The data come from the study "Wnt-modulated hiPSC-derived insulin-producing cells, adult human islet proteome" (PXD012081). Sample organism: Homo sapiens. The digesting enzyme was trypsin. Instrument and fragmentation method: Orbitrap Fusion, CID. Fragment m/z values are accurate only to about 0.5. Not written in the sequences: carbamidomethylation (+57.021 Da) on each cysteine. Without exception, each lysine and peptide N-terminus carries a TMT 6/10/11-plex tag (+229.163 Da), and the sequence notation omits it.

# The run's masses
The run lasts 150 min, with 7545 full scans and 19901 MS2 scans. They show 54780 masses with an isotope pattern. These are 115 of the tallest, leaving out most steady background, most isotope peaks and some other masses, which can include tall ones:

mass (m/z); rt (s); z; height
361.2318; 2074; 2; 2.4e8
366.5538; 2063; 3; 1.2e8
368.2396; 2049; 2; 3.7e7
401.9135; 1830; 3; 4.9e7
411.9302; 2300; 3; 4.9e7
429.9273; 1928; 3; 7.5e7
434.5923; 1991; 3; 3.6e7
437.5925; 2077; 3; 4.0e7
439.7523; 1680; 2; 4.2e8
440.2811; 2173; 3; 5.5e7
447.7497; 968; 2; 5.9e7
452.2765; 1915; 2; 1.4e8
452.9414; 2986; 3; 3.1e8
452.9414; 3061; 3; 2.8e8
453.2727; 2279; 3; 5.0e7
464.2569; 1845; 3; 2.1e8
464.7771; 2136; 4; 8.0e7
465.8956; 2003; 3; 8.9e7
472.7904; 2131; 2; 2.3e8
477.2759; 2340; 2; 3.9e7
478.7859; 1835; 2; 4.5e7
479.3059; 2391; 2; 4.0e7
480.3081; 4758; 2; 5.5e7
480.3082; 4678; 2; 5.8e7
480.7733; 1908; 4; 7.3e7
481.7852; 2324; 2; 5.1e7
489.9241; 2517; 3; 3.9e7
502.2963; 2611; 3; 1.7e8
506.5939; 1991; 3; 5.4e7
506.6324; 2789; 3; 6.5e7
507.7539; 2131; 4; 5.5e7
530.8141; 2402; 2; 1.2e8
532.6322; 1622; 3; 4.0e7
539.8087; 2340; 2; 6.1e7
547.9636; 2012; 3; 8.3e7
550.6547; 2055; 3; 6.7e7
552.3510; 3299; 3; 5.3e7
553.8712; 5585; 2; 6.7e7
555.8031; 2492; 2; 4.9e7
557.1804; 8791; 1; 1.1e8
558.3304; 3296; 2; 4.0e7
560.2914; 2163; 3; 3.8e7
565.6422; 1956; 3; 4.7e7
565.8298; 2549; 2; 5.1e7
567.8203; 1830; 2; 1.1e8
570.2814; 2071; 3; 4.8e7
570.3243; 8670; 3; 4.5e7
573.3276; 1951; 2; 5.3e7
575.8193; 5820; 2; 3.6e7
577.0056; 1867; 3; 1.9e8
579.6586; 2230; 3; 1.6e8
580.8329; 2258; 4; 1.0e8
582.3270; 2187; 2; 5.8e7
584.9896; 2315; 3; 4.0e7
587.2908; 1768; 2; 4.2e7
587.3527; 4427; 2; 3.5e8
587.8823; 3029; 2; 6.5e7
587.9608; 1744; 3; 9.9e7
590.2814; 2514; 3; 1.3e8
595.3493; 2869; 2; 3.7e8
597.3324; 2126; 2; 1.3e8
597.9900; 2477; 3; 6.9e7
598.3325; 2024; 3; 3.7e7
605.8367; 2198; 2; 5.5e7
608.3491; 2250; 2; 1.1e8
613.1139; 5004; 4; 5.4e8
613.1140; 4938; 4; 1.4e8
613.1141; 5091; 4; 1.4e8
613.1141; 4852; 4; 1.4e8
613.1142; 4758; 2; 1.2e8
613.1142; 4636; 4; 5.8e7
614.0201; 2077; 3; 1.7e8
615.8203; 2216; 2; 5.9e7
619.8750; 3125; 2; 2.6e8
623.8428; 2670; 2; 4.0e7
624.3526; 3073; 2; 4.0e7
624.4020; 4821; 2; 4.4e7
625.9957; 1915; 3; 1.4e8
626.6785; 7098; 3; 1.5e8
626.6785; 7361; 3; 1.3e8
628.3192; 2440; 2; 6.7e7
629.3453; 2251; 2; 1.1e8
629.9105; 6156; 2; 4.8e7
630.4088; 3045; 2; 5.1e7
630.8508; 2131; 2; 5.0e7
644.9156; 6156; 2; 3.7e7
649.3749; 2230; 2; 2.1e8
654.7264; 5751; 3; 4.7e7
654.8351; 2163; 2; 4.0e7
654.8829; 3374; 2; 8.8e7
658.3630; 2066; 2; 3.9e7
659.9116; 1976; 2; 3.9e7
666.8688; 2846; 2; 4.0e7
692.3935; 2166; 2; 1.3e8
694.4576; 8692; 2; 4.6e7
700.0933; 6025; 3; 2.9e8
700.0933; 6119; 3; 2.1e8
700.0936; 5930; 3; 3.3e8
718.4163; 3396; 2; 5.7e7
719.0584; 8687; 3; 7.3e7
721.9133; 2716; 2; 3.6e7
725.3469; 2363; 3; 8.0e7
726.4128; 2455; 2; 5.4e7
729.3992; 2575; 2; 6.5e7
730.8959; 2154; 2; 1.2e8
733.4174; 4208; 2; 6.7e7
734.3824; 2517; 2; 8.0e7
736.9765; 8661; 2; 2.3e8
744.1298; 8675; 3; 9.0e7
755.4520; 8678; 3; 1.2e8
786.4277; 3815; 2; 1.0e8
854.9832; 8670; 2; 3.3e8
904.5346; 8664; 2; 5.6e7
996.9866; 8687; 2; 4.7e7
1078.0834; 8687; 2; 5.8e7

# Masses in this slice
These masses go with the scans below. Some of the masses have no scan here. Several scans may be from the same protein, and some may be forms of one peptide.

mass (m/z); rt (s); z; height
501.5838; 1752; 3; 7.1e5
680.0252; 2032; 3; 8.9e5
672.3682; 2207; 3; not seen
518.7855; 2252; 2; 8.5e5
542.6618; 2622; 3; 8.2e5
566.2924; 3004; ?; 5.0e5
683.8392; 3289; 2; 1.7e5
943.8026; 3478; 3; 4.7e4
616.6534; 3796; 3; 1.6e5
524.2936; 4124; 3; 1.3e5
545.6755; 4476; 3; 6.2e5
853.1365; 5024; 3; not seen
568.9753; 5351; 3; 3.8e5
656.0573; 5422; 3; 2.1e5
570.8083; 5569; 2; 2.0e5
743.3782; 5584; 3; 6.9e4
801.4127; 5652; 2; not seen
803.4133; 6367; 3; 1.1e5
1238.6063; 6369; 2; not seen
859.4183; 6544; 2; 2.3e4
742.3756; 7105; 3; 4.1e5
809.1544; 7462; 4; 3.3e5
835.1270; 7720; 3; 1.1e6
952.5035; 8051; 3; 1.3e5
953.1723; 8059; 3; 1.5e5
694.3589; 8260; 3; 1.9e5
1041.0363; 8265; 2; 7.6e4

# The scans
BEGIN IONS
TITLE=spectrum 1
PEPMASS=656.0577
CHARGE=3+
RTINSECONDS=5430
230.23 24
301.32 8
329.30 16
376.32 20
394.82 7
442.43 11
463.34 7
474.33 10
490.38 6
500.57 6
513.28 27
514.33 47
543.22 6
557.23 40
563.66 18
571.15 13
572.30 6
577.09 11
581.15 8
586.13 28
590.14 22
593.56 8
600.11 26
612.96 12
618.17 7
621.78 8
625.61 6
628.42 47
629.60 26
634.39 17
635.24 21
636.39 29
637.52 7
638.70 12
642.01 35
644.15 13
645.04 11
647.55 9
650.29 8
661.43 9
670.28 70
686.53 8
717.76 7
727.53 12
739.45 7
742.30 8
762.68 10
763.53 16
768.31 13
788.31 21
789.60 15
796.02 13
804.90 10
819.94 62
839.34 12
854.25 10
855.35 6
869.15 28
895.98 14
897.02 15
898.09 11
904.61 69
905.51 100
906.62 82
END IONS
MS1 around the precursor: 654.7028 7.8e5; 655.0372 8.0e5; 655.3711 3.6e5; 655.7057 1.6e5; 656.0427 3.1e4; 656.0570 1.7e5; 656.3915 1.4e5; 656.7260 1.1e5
Ions assigned: -
Match: no confident match

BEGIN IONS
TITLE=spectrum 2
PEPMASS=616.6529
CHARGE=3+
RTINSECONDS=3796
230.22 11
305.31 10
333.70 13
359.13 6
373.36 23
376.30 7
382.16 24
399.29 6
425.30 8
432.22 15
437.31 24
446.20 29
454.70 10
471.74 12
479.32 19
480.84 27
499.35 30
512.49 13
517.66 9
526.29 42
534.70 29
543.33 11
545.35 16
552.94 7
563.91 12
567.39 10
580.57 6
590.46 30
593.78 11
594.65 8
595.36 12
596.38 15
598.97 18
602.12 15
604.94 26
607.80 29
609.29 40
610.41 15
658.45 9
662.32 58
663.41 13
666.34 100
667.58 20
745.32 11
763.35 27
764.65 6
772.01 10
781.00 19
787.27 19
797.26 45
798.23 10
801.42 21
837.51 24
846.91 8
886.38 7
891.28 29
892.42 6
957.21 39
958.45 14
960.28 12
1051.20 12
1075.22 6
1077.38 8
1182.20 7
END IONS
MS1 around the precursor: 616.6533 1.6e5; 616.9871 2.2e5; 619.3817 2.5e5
Ions assigned:
y3 425.30
y5 609.29
y5 2+ 305.31
y6 666.34
y6 2+ 333.70
y7 797.26
y7 2+ 399.29
y8 957.21
y8 2+ 479.32
y9 2+ 543.33
y10 2+ 593.78
b3 499.35
b4 662.32
b5 763.35
b6 891.28
b7 2+ 526.29
b12 2+ 781.00
b13 2+ 837.51
b5-H2O 745.32
b12-H2O 2+ 772.01
y5 iso1 610.41
b4 iso1 663.41
y7 iso1 798.23
b6 iso1 892.42
Match: VGLYTQCMGPSHLR
Est. probability: 99%
Source protein: Slit homolog 2 protein (SLIT2, O94813)

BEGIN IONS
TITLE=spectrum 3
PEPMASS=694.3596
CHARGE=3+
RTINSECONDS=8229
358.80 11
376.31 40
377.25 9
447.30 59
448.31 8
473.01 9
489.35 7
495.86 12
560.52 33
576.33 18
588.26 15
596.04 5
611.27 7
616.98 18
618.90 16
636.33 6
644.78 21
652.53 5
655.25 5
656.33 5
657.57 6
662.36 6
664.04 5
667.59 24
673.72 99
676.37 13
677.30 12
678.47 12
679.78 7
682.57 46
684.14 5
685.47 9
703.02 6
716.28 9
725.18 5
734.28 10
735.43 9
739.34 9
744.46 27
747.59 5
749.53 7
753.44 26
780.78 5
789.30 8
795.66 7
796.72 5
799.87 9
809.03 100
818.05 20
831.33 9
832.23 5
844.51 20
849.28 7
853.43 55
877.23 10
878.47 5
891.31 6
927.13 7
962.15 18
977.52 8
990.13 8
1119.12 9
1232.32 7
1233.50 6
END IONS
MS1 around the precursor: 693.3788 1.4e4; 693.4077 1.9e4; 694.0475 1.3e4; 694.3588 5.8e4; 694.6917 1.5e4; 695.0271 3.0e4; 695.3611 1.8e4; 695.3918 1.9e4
Ions assigned:
y1 376.31
y2 447.30
y3 576.33
y5 734.28
y10 2+ 667.59
y12 2+ 789.30
b6 877.23
b7 2+ 495.86
b8 2+ 560.52
b9 2+ 616.98
b11 2+ 703.02
b12 2+ 753.44
b13 2+ 818.05
b14 2+ 853.43
y5-H2O 716.28
y6-H2O 831.33
b12-H2O 2+ 744.46
b13-H2O 2+ 809.03
b14-H2O 2+ 844.51
y1 iso1 377.25
Match: MSGGWELELN[Deamidated]GTEAK
Est. probability: 85%
Source protein: Complement component 1 Q subcomponent-binding protein, mitochondrial (C1QBP, Q07021)

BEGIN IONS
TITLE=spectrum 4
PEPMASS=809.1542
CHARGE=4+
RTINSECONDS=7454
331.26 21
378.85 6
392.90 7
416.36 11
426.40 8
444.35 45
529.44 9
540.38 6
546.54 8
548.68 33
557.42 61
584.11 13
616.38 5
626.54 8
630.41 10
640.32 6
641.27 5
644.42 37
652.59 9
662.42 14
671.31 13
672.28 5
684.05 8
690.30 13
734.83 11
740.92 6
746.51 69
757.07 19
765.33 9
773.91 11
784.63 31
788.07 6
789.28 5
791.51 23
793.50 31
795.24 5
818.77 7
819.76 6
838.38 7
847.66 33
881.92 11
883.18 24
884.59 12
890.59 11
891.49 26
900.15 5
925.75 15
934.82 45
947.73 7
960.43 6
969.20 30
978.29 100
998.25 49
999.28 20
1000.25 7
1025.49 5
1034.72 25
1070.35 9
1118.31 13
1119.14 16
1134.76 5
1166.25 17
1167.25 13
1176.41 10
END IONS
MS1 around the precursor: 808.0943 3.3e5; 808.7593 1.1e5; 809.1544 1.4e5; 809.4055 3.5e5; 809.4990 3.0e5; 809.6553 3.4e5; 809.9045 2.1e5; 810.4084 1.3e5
Ions assigned:
y2 331.26
y3 444.35
y5 630.41
y12 2+ 734.83
y14 2+ 818.77
y14 3+ 546.54
y17 2+ 934.82
y18 2+ 978.29
y18 3+ 652.59
y19 2+ 1034.72
y19 3+ 690.30
y20 2+ 1070.35
y21 2+ 1118.31
y22 2+ 1176.41
y22 3+ 784.63
b3 671.31
b6 998.25
y15-H2O 2+ 838.38
y16-H2O 2+ 881.92
y19-H2O 2+ 1025.49
y15 2+ or b14 2+ 847.66
b5 or b15 2+ 883.18
b3 iso1 672.28
b6 iso1 999.28
Match: YM[Oxidation]MIVDPAISSSGPAGSYRPYDEGLRR
Est. probability: 70%
Next best: YMM[Oxidation]IVDPAISSSGPAGSYRPYDEGLRR [30%]
Same sequence; the site is what is uncertain.
Source protein: Lysosomal alpha-glucosidase (GAA, P10253)

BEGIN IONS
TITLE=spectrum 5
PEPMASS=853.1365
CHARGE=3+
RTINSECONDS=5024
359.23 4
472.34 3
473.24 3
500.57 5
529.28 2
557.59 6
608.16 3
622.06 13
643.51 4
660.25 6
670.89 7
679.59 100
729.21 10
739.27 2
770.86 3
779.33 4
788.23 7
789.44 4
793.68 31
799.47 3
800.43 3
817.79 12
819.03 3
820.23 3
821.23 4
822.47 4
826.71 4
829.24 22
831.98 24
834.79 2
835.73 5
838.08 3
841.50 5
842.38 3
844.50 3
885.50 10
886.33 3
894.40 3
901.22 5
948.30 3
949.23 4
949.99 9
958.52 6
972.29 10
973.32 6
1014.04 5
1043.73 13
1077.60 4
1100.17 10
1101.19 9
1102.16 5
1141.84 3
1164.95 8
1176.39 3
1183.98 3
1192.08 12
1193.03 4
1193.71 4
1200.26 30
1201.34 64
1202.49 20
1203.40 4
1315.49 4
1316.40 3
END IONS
Ions assigned:
y5 660.25
y6 788.23
y7 901.22
y8 972.29
y10 1200.26
y11 1315.49
y14 2+ 958.52
y16 2+ 1043.73
y17 2+ 1100.17
b3 529.28
b7 2+ 622.06
b8 2+ 679.59
b9 2+ 729.21
b10 2+ 793.68
b11 2+ 829.24
b12 2+ 885.50
b15 2+ 1077.60
b17 2+ 1192.08
y8 iso1 973.32
y11 iso1 1316.40
Match: ELGLKNEDVEALQQQQTR
Est. probability: 99%
Source protein: RILP-like protein 1 (RILPL1, Q5EBL4)

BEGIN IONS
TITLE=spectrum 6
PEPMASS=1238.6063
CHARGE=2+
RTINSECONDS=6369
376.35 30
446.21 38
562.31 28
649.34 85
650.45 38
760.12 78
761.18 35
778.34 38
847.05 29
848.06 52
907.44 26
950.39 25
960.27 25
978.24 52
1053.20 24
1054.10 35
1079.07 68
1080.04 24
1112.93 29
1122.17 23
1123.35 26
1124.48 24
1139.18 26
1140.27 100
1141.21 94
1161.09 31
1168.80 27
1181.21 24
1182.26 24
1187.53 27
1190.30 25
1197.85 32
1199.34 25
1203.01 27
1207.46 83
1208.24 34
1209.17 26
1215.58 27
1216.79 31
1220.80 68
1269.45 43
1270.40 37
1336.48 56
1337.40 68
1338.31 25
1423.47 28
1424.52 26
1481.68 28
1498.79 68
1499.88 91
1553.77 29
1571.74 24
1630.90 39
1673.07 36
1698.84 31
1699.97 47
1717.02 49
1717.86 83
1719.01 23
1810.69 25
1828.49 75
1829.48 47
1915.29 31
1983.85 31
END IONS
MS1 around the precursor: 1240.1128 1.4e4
Ions assigned:
y1 376.35
y3 562.31
y4 649.34
y5 778.34
y7 1053.20
y8 1140.27
y9 1269.45
y11 1498.79
y13 1717.02
b2 446.21
b4 760.12
b5 847.05
b6 978.24
b8 1207.46
b9 1336.48
b10 1423.47
b12 1698.84
y8-NH3 1123.35
y11-NH3 1481.68
b6-H2O 960.27
b8-NH3 1190.30
b11-NH3 1553.77
b13-NH3 1810.69
a6 950.39
y4 iso1 650.45
b4 iso1 761.18
y9 iso1 1270.40
b10 iso1 1424.52
Match: SEWQSMTQESFQESSVK
Est. probability: 99%
Source protein: SUN domain-containing protein 2 (SUN2, Q9UH99)

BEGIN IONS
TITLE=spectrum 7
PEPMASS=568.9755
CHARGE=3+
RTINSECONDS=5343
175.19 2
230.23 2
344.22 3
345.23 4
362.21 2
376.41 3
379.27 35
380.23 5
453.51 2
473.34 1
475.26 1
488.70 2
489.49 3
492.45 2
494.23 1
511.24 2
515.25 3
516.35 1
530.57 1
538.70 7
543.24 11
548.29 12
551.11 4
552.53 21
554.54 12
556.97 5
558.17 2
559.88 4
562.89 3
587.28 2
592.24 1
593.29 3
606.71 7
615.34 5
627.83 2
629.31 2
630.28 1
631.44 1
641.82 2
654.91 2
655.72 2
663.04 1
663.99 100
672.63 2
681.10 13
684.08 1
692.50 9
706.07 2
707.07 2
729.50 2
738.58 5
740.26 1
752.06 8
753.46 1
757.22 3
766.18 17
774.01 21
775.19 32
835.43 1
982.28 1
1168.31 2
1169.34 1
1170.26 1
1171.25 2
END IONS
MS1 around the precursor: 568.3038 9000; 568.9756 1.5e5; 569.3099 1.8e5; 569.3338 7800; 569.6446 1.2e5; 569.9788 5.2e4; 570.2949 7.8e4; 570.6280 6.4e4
Ions assigned:
y1 175.19
y3 379.27
y7 2+ 556.97
y9 2+ 681.10
b1 345.23
b2 492.45
b3 593.29
b6 2+ 606.71
b7 2+ 663.99
b8 2+ 692.50
b9 2+ 766.18
y7-NH3 2+ or y7-H2O 2+ 548.29
y3 iso1 380.23
Match: DFTFNKDGFR
Est. probability: 99%
Source protein: Lysosomal alpha-glucosidase (GAA, P10253)

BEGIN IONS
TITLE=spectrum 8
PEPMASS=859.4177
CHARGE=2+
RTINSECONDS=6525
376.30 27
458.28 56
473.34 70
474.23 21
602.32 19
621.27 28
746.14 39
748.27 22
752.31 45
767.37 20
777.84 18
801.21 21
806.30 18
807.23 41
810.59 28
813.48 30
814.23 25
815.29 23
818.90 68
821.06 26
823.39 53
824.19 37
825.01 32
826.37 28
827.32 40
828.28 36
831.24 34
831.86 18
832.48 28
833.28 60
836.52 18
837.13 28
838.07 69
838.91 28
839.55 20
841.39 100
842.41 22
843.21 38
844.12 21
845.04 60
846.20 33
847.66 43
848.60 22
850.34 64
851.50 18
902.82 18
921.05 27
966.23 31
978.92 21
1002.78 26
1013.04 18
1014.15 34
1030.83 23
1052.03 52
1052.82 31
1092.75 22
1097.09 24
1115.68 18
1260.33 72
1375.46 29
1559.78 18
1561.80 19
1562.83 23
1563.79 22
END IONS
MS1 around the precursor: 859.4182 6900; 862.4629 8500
Ions assigned:
y8 966.23
y10 1260.33
y11 1375.46
b2 458.28
b3 621.27
b4 752.31
y6-H2O 748.27
b5-H2O 833.28
p-H2O 2+ 850.34
Match: LDYMVTCAVCTR
Est. probability: 90%
Source protein: Uncharacterized protein KIAA0930 (KIAA0930, Q6ICG6)

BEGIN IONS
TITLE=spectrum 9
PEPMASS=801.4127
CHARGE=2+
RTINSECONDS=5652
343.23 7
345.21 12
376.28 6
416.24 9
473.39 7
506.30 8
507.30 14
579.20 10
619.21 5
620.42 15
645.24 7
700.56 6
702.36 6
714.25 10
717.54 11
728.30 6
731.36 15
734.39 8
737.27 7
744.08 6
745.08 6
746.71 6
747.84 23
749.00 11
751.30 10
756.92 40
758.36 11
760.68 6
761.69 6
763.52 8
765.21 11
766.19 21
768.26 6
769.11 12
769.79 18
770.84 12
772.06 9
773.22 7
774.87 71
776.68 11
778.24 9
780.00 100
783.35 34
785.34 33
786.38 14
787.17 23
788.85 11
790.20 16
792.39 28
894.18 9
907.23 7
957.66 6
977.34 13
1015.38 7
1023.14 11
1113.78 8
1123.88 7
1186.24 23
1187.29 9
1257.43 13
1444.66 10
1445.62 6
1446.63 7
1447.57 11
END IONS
Ions assigned:
y4 579.20
y9 1186.24
y10 1257.43
b1 345.21
b2 416.24
b5 731.36
b6 894.18
b7 1023.14
p-H2O 2+ 792.39
y9 iso1 1187.29
Match: DAPAFYELQYR
Est. probability: 90%
Source protein: A disintegrin and metalloproteinase with thrombospondin motifs 7 (ADAMTS7, Q9UKP4)

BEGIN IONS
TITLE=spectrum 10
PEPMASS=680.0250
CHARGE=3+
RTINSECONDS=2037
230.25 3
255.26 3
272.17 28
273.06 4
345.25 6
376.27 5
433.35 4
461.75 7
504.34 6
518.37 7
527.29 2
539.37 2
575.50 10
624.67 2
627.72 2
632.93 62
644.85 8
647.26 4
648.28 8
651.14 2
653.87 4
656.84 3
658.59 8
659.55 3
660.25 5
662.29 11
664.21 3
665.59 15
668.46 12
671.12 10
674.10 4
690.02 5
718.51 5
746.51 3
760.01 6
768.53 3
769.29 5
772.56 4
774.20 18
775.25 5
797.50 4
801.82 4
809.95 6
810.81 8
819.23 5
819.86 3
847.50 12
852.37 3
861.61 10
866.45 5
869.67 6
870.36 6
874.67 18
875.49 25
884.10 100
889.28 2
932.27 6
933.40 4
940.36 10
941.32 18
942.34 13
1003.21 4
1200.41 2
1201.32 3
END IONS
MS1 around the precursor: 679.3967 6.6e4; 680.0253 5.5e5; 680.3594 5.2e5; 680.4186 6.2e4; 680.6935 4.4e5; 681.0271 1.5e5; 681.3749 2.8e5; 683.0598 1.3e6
Ions assigned:
y2 272.17
y7 774.20
y8 889.28
b1 345.25
b6 2+ 575.50
b7 2+ 632.93
b8 2+ 690.02
b9 2+ 718.51
b12 2+ 884.10
y13 2+ or b3-H2O 847.50
y7 iso1 775.25
Match: DKYGINDNGTTEPR
Est. probability: 99%
Source protein: DNA-directed RNA polymerase III subunit RPC1 (POLR3A, O14802)

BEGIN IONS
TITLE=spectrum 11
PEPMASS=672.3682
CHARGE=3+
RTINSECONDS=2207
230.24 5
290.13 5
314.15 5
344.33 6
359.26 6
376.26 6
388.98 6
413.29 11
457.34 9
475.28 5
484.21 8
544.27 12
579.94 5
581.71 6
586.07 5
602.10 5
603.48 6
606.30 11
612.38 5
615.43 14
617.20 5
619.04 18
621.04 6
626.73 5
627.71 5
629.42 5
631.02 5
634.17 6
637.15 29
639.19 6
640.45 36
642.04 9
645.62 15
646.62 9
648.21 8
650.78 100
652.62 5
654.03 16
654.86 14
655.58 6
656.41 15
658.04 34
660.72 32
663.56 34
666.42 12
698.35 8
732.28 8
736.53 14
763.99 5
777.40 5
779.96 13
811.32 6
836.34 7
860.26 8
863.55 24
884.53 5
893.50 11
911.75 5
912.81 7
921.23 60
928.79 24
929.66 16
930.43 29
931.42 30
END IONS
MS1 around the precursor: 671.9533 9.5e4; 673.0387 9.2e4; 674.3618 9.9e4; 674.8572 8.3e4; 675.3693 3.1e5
Ions assigned:
y2 290.13
y11 2+ 736.53
y12 2+ 779.96
b1 344.33
b2 457.34
b3 544.27
b5 698.35
b12 2+ 863.55
b13 2+ 921.23
p-H2O 3+ 666.42
Match: NISPGLQNGEKEDR
Est. probability: 95%
Source protein: 1-phosphatidylinositol 3-phosphate 5-kinase (PIKFYVE, Q9Y2I7)

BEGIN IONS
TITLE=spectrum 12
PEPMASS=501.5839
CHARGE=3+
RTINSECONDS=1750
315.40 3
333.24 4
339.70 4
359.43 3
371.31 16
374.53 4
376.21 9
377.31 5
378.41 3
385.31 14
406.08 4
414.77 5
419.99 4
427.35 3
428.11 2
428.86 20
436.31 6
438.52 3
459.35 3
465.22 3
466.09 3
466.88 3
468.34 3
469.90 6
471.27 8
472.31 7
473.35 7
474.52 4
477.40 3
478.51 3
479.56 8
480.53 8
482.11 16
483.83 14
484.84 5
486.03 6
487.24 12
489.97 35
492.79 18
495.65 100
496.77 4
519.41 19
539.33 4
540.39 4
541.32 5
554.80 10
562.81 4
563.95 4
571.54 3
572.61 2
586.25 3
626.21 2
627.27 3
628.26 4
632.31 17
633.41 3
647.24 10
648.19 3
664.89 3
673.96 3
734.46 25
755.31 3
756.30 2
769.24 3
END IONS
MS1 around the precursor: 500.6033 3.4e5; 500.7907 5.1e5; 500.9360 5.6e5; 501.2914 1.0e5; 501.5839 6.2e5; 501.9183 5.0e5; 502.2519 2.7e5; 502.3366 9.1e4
Ions assigned:
y3 333.24
y4 519.41
y5 647.24
y6 734.46
b3 632.31
b4 2+ 385.31
b5 2+ 428.86
b6 2+ 492.79
b6-H2O 2+ 483.83
p-H2O 3+ 495.65
b3 iso1 633.41
y5 iso1 648.19
Match: EICHSQWTGR
Est. probability: 99%
Source protein: 52 kDa repressor of the inhibitor of the protein kinase (THAP12, O43422)

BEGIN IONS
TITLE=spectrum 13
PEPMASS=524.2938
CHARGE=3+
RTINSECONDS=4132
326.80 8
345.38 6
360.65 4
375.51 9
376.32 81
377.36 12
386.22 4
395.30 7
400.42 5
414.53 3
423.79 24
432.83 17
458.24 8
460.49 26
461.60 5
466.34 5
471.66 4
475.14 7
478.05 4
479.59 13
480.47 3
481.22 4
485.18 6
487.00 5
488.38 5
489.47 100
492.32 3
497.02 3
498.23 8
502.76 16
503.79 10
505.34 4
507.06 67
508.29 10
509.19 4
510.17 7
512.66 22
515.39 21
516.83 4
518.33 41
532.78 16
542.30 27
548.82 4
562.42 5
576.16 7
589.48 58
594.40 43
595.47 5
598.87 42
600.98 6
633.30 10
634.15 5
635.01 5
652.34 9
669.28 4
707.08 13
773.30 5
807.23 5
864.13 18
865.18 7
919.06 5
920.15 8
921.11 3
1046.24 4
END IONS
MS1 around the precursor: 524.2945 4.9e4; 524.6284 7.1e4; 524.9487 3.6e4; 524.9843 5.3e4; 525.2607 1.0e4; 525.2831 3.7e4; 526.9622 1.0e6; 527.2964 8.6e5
Ions assigned:
y1 376.32
y2 507.06
y3 594.40
y4 707.08
y8 2+ 505.34
b4 633.30
b5 2+ 360.65
b6 807.23
b7 864.13
b7 2+ 432.83
b8 2+ 489.47
b9 2+ 532.78
y3-H2O 576.16
b7-H2O 2+ 423.79
b10-H2O 2+ 589.48
p-H2O 3+ 518.33
y1 iso1 377.36
y3 iso1 595.47
b4 iso1 634.15
b7 iso1 865.18
Match: GQFASSGLSMK
Est. probability: 99%
Source protein: Conserved oligomeric Golgi complex subunit 1 (COG1, Q8WTW3)

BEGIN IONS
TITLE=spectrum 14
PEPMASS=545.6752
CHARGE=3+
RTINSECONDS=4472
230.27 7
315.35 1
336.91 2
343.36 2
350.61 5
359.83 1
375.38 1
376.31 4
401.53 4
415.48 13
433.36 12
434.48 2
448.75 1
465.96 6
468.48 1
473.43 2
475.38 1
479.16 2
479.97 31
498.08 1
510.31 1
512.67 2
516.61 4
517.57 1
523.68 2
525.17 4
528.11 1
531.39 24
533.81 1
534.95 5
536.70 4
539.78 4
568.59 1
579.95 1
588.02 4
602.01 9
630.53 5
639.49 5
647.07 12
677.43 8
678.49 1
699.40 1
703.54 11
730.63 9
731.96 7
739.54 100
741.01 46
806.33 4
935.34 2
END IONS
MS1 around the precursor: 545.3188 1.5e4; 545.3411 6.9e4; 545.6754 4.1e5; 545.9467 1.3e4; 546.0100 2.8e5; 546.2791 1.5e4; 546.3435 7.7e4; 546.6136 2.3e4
Ions assigned:
y1 376.31
y2 433.36
y4 677.43
y5 806.33
y6 935.34
y7 2+ 647.07
b1 343.36
b3 2+ 415.48
b4 2+ 479.97
b6 2+ 602.01
b7 2+ 630.53
p-H2O 3+ 539.78
y2 iso1 434.48
y4 iso1 678.49
Match: LKEEMLGK
Est. probability: 60%
Next best: KLEELMGK [15%]
More than one peptide fits the precursor and some of the fragments.

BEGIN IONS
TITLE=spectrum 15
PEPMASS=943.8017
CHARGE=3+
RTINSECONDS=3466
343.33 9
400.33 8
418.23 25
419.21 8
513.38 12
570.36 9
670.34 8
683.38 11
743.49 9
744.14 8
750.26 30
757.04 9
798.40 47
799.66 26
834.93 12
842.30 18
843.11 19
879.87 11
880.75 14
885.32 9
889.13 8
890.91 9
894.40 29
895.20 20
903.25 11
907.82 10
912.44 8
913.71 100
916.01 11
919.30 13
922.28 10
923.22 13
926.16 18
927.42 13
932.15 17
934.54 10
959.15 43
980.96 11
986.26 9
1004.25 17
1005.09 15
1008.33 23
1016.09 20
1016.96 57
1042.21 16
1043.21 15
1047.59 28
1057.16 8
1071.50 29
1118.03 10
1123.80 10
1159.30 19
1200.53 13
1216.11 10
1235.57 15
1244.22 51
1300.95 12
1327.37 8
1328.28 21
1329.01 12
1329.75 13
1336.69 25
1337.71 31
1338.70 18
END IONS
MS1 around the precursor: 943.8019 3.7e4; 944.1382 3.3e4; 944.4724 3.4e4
Ions assigned:
y3 418.23
y17 2+ 894.40
y18 2+ 959.15
y19 2+ 1016.96
y22 2+ 1159.30
y24 2+ 1244.22
b1 343.33
b3 513.38
b4 570.36
b5 683.38
b6 798.40
b12 2+ 743.49
b14 2+ 843.11
b24 2+ 1328.28
b16 2+ or b7 913.71
y3 iso1 419.21
Match: LGLGLDDESNNQQAAATQSPGDSRR
Est. probability: 90%
Source protein: Histone acetyltransferase p300 (EP300, Q09472)

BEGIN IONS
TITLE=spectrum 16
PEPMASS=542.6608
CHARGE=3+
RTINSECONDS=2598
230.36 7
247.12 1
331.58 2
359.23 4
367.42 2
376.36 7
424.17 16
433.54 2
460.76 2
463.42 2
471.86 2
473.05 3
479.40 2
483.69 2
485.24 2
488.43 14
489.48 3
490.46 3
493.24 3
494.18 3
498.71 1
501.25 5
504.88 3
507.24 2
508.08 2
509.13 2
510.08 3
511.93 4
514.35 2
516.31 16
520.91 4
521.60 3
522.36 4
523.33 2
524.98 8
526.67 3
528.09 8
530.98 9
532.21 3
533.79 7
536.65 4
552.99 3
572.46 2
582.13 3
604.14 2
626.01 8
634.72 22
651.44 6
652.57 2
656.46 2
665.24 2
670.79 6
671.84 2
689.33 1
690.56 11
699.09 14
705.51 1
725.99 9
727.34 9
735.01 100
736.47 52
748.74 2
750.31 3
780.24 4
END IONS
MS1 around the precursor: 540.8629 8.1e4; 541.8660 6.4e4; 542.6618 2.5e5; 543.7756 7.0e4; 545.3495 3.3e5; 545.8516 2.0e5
Ions assigned:
y1 376.36
y3 2+ 424.17
y4 2+ 488.43
y5 2+ 552.99
y6 2+ 634.72
b2 522.36
b3 651.44
b3 iso1 652.57
Match: EYEELKK
Est. probability: 98%
Source protein: GDP-fucose protein O-fucosyltransferase 2 (POFUT2, Q9Y2G5)

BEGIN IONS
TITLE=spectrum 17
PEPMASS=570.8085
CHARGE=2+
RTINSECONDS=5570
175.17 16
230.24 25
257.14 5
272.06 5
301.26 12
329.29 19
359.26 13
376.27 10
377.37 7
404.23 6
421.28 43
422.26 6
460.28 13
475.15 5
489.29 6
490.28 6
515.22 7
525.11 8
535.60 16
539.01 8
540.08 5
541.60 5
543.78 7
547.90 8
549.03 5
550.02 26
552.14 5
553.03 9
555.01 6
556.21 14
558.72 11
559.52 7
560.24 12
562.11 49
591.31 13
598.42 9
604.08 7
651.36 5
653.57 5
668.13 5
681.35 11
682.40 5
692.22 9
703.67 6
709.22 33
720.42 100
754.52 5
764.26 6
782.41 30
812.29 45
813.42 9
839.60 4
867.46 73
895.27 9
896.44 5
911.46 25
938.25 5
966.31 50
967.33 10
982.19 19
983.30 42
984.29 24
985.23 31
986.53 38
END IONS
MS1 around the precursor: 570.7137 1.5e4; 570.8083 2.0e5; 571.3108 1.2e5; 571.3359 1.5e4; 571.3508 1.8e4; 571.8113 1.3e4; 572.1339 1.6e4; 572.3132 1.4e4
Ions assigned:
y1 175.17
y3 421.28
y5 681.35
y6 812.29
b1 329.29
b2 460.28
b3 591.31
b4 720.42
b5 867.46
y2-NH3 257.14
y3-NH3 404.23
a1 301.26
p-H2O 2+ 562.11
y3 iso1 422.26
y5 iso1 682.40
y6 iso1 813.42
Match: VMMEFVR
Est. probability: 99%
Source protein: Germinal-center associated nuclear protein (MCM3AP, O60318)

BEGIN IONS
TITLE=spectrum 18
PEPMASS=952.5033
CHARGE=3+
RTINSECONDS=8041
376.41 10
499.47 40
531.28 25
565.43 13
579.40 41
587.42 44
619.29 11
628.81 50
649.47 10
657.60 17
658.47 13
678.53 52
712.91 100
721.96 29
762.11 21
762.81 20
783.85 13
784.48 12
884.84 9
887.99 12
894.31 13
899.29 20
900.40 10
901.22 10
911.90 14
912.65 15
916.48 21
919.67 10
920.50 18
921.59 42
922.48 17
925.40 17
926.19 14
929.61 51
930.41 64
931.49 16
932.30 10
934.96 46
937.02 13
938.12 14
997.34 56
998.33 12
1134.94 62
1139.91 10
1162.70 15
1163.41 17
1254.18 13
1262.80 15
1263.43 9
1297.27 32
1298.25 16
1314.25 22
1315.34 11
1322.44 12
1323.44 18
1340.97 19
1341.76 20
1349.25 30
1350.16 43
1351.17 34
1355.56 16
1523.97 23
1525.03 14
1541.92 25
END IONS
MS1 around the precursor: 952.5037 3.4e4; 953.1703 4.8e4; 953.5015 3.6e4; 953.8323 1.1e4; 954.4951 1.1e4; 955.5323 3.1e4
Ions assigned:
y4 531.28
y15 2+ 930.41
y19 2+ 1134.94
b1 587.42
b5 2+ 499.47
b6 2+ 579.40
b7 2+ 628.81
b8 2+ 678.53
b9 2+ 721.96
b10 1541.92
b16 2+ 1163.41
b18 2+ 1263.43
b18-H2O 2+ 1254.18
Match: KPVVDCVVSVPCFYTDAERR
Est. probability: 99%
Source protein: Heat shock 70 kDa protein 4 (HSPA4, P34932)

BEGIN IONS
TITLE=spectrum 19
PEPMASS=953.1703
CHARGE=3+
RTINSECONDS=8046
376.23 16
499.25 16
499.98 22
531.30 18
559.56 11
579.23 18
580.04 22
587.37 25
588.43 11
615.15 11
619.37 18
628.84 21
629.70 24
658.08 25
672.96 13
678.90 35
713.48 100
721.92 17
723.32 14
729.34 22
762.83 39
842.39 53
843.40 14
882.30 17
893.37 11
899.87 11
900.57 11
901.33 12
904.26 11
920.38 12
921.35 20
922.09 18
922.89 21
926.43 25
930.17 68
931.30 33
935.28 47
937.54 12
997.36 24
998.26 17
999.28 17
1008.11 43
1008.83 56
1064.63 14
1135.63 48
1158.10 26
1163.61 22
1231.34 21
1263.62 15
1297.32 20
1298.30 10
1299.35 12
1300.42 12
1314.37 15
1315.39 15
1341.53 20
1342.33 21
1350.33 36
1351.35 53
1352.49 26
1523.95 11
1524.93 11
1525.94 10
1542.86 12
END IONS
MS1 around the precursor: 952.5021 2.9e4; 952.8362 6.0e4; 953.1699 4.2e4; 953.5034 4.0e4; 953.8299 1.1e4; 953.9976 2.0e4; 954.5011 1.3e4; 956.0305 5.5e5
Ions assigned:
y4 531.30
y10 1314.37
y10 2+ 658.08
y15 2+ 930.17
b1 587.37
b5 2+ 499.25
b6 2+ 579.23
b7 2+ 628.84
b8 2+ 678.90
b9 2+ 721.92
b12 2+ 899.87
b18 2+ 1263.62
b19 2+ 1341.53
y6-H2O 729.34
y7-NH3 893.37
b1 iso1 588.43
y10 iso1 1315.39
Match: KPVVDCVVSVPCFYTDAERR as its M+2 isotope
Est. probability: 99%
Source protein: Heat shock 70 kDa protein 4 (HSPA4, P34932)

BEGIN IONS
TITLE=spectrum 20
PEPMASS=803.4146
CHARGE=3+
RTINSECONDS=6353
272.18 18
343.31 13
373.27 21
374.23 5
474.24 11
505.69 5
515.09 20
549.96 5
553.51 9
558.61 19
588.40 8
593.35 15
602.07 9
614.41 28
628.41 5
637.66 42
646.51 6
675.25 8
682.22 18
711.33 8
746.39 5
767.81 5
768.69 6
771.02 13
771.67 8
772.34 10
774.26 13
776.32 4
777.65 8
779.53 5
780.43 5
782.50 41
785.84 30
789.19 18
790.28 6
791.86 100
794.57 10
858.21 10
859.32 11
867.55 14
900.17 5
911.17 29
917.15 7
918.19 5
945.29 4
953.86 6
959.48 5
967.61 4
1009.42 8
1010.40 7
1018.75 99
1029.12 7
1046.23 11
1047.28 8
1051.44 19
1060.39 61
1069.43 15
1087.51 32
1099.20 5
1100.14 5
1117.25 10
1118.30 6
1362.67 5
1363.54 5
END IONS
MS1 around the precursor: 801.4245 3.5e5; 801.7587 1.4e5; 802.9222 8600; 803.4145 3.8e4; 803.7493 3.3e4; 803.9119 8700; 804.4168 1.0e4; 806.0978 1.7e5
Ions assigned:
y2 272.18
y3 373.27
y4 474.24
y5 588.40
y6 675.25
y7 789.19
b1 343.31
b3 553.51
b5 711.33
b11 2+ 646.51
b13 2+ 746.39
b15 2+ 867.55
b16 2+ 911.17
b18 2+ 1018.75
b19 2+ 1069.43
y7-NH3 772.34
b10-H2O 2+ 602.07
b19-H2O 2+ 1060.39
b12 2+ or y13 2+ 682.22
y10 or b20 2+ 1117.25
y3 iso1 374.23
y7 iso1 790.28
Match: IPISAFSTSSAAEQNSNTTPR
Est. probability: 99%
Source protein: Activating transcription factor 7-interacting protein 1 (ATF7IP, Q6VMQ6)

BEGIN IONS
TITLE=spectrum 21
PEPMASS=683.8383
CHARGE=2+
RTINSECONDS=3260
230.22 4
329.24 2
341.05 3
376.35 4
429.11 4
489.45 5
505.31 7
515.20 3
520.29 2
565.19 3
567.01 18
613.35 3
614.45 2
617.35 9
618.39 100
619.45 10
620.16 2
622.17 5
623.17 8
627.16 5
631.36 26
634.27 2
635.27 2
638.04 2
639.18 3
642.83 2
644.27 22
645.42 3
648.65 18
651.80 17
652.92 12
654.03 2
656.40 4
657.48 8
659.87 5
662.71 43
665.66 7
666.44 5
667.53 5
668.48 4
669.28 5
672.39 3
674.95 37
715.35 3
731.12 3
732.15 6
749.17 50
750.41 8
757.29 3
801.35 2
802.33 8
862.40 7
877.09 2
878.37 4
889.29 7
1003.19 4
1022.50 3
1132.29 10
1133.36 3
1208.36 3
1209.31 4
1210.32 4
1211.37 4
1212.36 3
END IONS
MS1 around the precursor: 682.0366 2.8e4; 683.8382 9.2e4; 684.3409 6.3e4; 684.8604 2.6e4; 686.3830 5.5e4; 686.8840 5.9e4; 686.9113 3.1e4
Ions assigned:
y5 565.19
y7 749.17
y8 862.40
b2 505.31
b3 618.39
b4 715.35
b5 802.33
b6 889.29
b8 1132.29
y7-H2O 731.12
y7-NH3 732.15
p-H2O 2+ 674.95
b3 iso1 619.45
b8 iso1 1133.36
Match: QFLPSSNEES
Est. probability: 99%
Source protein: Mitofusin-1 (MFN1, Q8IWA4)

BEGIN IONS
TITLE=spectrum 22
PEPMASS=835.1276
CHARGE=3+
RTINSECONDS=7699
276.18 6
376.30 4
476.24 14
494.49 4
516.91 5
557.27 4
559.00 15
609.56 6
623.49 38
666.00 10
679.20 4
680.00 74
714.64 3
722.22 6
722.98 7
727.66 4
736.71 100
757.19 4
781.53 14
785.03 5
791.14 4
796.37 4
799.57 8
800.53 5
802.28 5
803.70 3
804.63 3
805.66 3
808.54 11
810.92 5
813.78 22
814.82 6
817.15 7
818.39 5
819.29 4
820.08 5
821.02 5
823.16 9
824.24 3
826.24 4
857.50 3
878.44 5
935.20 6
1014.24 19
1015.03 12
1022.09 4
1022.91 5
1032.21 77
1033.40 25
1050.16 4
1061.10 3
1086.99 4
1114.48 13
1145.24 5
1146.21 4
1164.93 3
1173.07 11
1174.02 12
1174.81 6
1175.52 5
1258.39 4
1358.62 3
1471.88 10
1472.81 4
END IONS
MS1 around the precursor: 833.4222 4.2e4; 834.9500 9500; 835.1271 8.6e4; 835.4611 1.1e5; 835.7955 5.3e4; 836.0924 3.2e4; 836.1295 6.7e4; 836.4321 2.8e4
Ions assigned:
y2 276.18
y4 476.24
y8 878.44
y10 1032.21
y10 2+ 516.91
y18 2+ 1086.99
b5 2+ 494.49
b6 2+ 559.00
b7 2+ 623.49
b8 1358.62
b8 2+ 680.00
b9 1471.88
b9 2+ 736.71
b10 2+ 785.03
b11 2+ 813.78
b16 2+ 1050.16
b17 2+ 1114.48
y10 iso1 1033.40
b9 iso1 1472.81
Match: TEGKIEELLPGSSIDAETR
Est. probability: 99%
Source protein: Serpin B9 (SERPINB9, P50453)

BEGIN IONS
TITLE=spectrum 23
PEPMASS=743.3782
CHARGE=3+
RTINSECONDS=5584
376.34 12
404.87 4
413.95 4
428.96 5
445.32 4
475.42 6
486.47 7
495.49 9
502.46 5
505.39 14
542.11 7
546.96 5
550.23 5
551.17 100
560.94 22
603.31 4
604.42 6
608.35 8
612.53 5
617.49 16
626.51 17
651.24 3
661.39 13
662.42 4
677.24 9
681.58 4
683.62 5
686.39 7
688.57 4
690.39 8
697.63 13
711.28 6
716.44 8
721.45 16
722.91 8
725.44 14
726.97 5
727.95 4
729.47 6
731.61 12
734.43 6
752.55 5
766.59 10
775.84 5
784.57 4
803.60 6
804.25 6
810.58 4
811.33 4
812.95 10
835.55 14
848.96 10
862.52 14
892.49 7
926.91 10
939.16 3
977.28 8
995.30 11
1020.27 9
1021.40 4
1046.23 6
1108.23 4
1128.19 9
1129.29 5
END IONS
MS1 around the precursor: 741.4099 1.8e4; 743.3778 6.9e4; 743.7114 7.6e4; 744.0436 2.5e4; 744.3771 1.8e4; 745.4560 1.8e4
Ions assigned:
y1 376.34
y2 505.39
y3 604.42
y4 661.39
y6 835.55
y11 2+ 752.55
b4 725.44
b6 2+ 495.49
b7 2+ 560.94
b8 2+ 617.49
b9 2+ 697.63
b11 2+ 784.57
b12 2+ 812.95
b13 2+ 862.52
b8-H2O 2+ 608.35
b14 2+ or y14 2+ 926.91
y4 iso1 662.42
Match: FNPHTYMICSSGVEK
Est. probability: 99%
Source protein: DDB1- and CUL4-associated factor 5 (DCAF5, Q96JK2)

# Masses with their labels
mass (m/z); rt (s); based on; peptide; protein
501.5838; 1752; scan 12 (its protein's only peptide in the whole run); EICHSQWTGR; THAP12 (rests on one peptide)
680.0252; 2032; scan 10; DKYGINDNGTTEPR; POLR3A
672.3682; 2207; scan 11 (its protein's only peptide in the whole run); NISPGLQNGEKEDR; PIKFYVE (rests on one peptide)
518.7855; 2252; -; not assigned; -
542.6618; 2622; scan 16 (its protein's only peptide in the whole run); EYEELKK; POFUT2 (rests on one peptide)
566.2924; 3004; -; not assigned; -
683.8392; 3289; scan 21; QFLPSSNEES; MFN1
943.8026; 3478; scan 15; LGLGLDDESNNQQAAATQSPGDSRR; EP300
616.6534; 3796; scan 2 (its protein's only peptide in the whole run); VGLYTQCMGPSHLR; SLIT2 (rests on one peptide)
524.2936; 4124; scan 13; GQFASSGLSMK; COG1
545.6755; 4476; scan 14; LKEEMLGK (uncertain); -
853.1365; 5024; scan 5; ELGLKNEDVEALQQQQTR; RILPL1
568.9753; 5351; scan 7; DFTFNKDGFR; GAA
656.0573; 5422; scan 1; not assigned; -
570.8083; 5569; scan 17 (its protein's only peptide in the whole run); VMMEFVR; MCM3AP (rests on one peptide)
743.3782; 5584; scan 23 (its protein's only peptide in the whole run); FNPHTYMICSSGVEK; DCAF5 (rests on one peptide)
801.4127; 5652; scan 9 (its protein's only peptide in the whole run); DAPAFYELQYR; ADAMTS7 (rests on one peptide)
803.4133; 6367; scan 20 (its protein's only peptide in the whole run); IPISAFSTSSAAEQNSNTTPR; ATF7IP (rests on one peptide)
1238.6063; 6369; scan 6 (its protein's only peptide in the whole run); SEWQSMTQESFQESSVK; SUN2 (rests on one peptide)
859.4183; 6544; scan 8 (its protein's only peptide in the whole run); LDYMVTCAVCTR; KIAA0930 (rests on one peptide)
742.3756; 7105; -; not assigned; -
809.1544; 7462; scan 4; YM[Oxidation]MIVDPAISSSGPAGSYRPYDEGLRR (site uncertain); GAA
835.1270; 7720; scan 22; TEGKIEELLPGSSIDAETR; SERPINB9
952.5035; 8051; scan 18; KPVVDCVVSVPCFYTDAERR; HSPA4
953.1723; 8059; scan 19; KPVVDCVVSVPCFYTDAERR as its M+2 isotope; HSPA4
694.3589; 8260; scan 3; MSGGWELELN[Deamidated]GTEAK; C1QBP
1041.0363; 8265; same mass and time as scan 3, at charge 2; MSGGWELELN[Deamidated]GTEAK; C1QBP

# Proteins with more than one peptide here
- Scans 4 and 7: 2 peptides of Lysosomal alpha-glucosidase (GAA, P10253). These scans cover residues 413-422 and 438-464 of its 952 residues.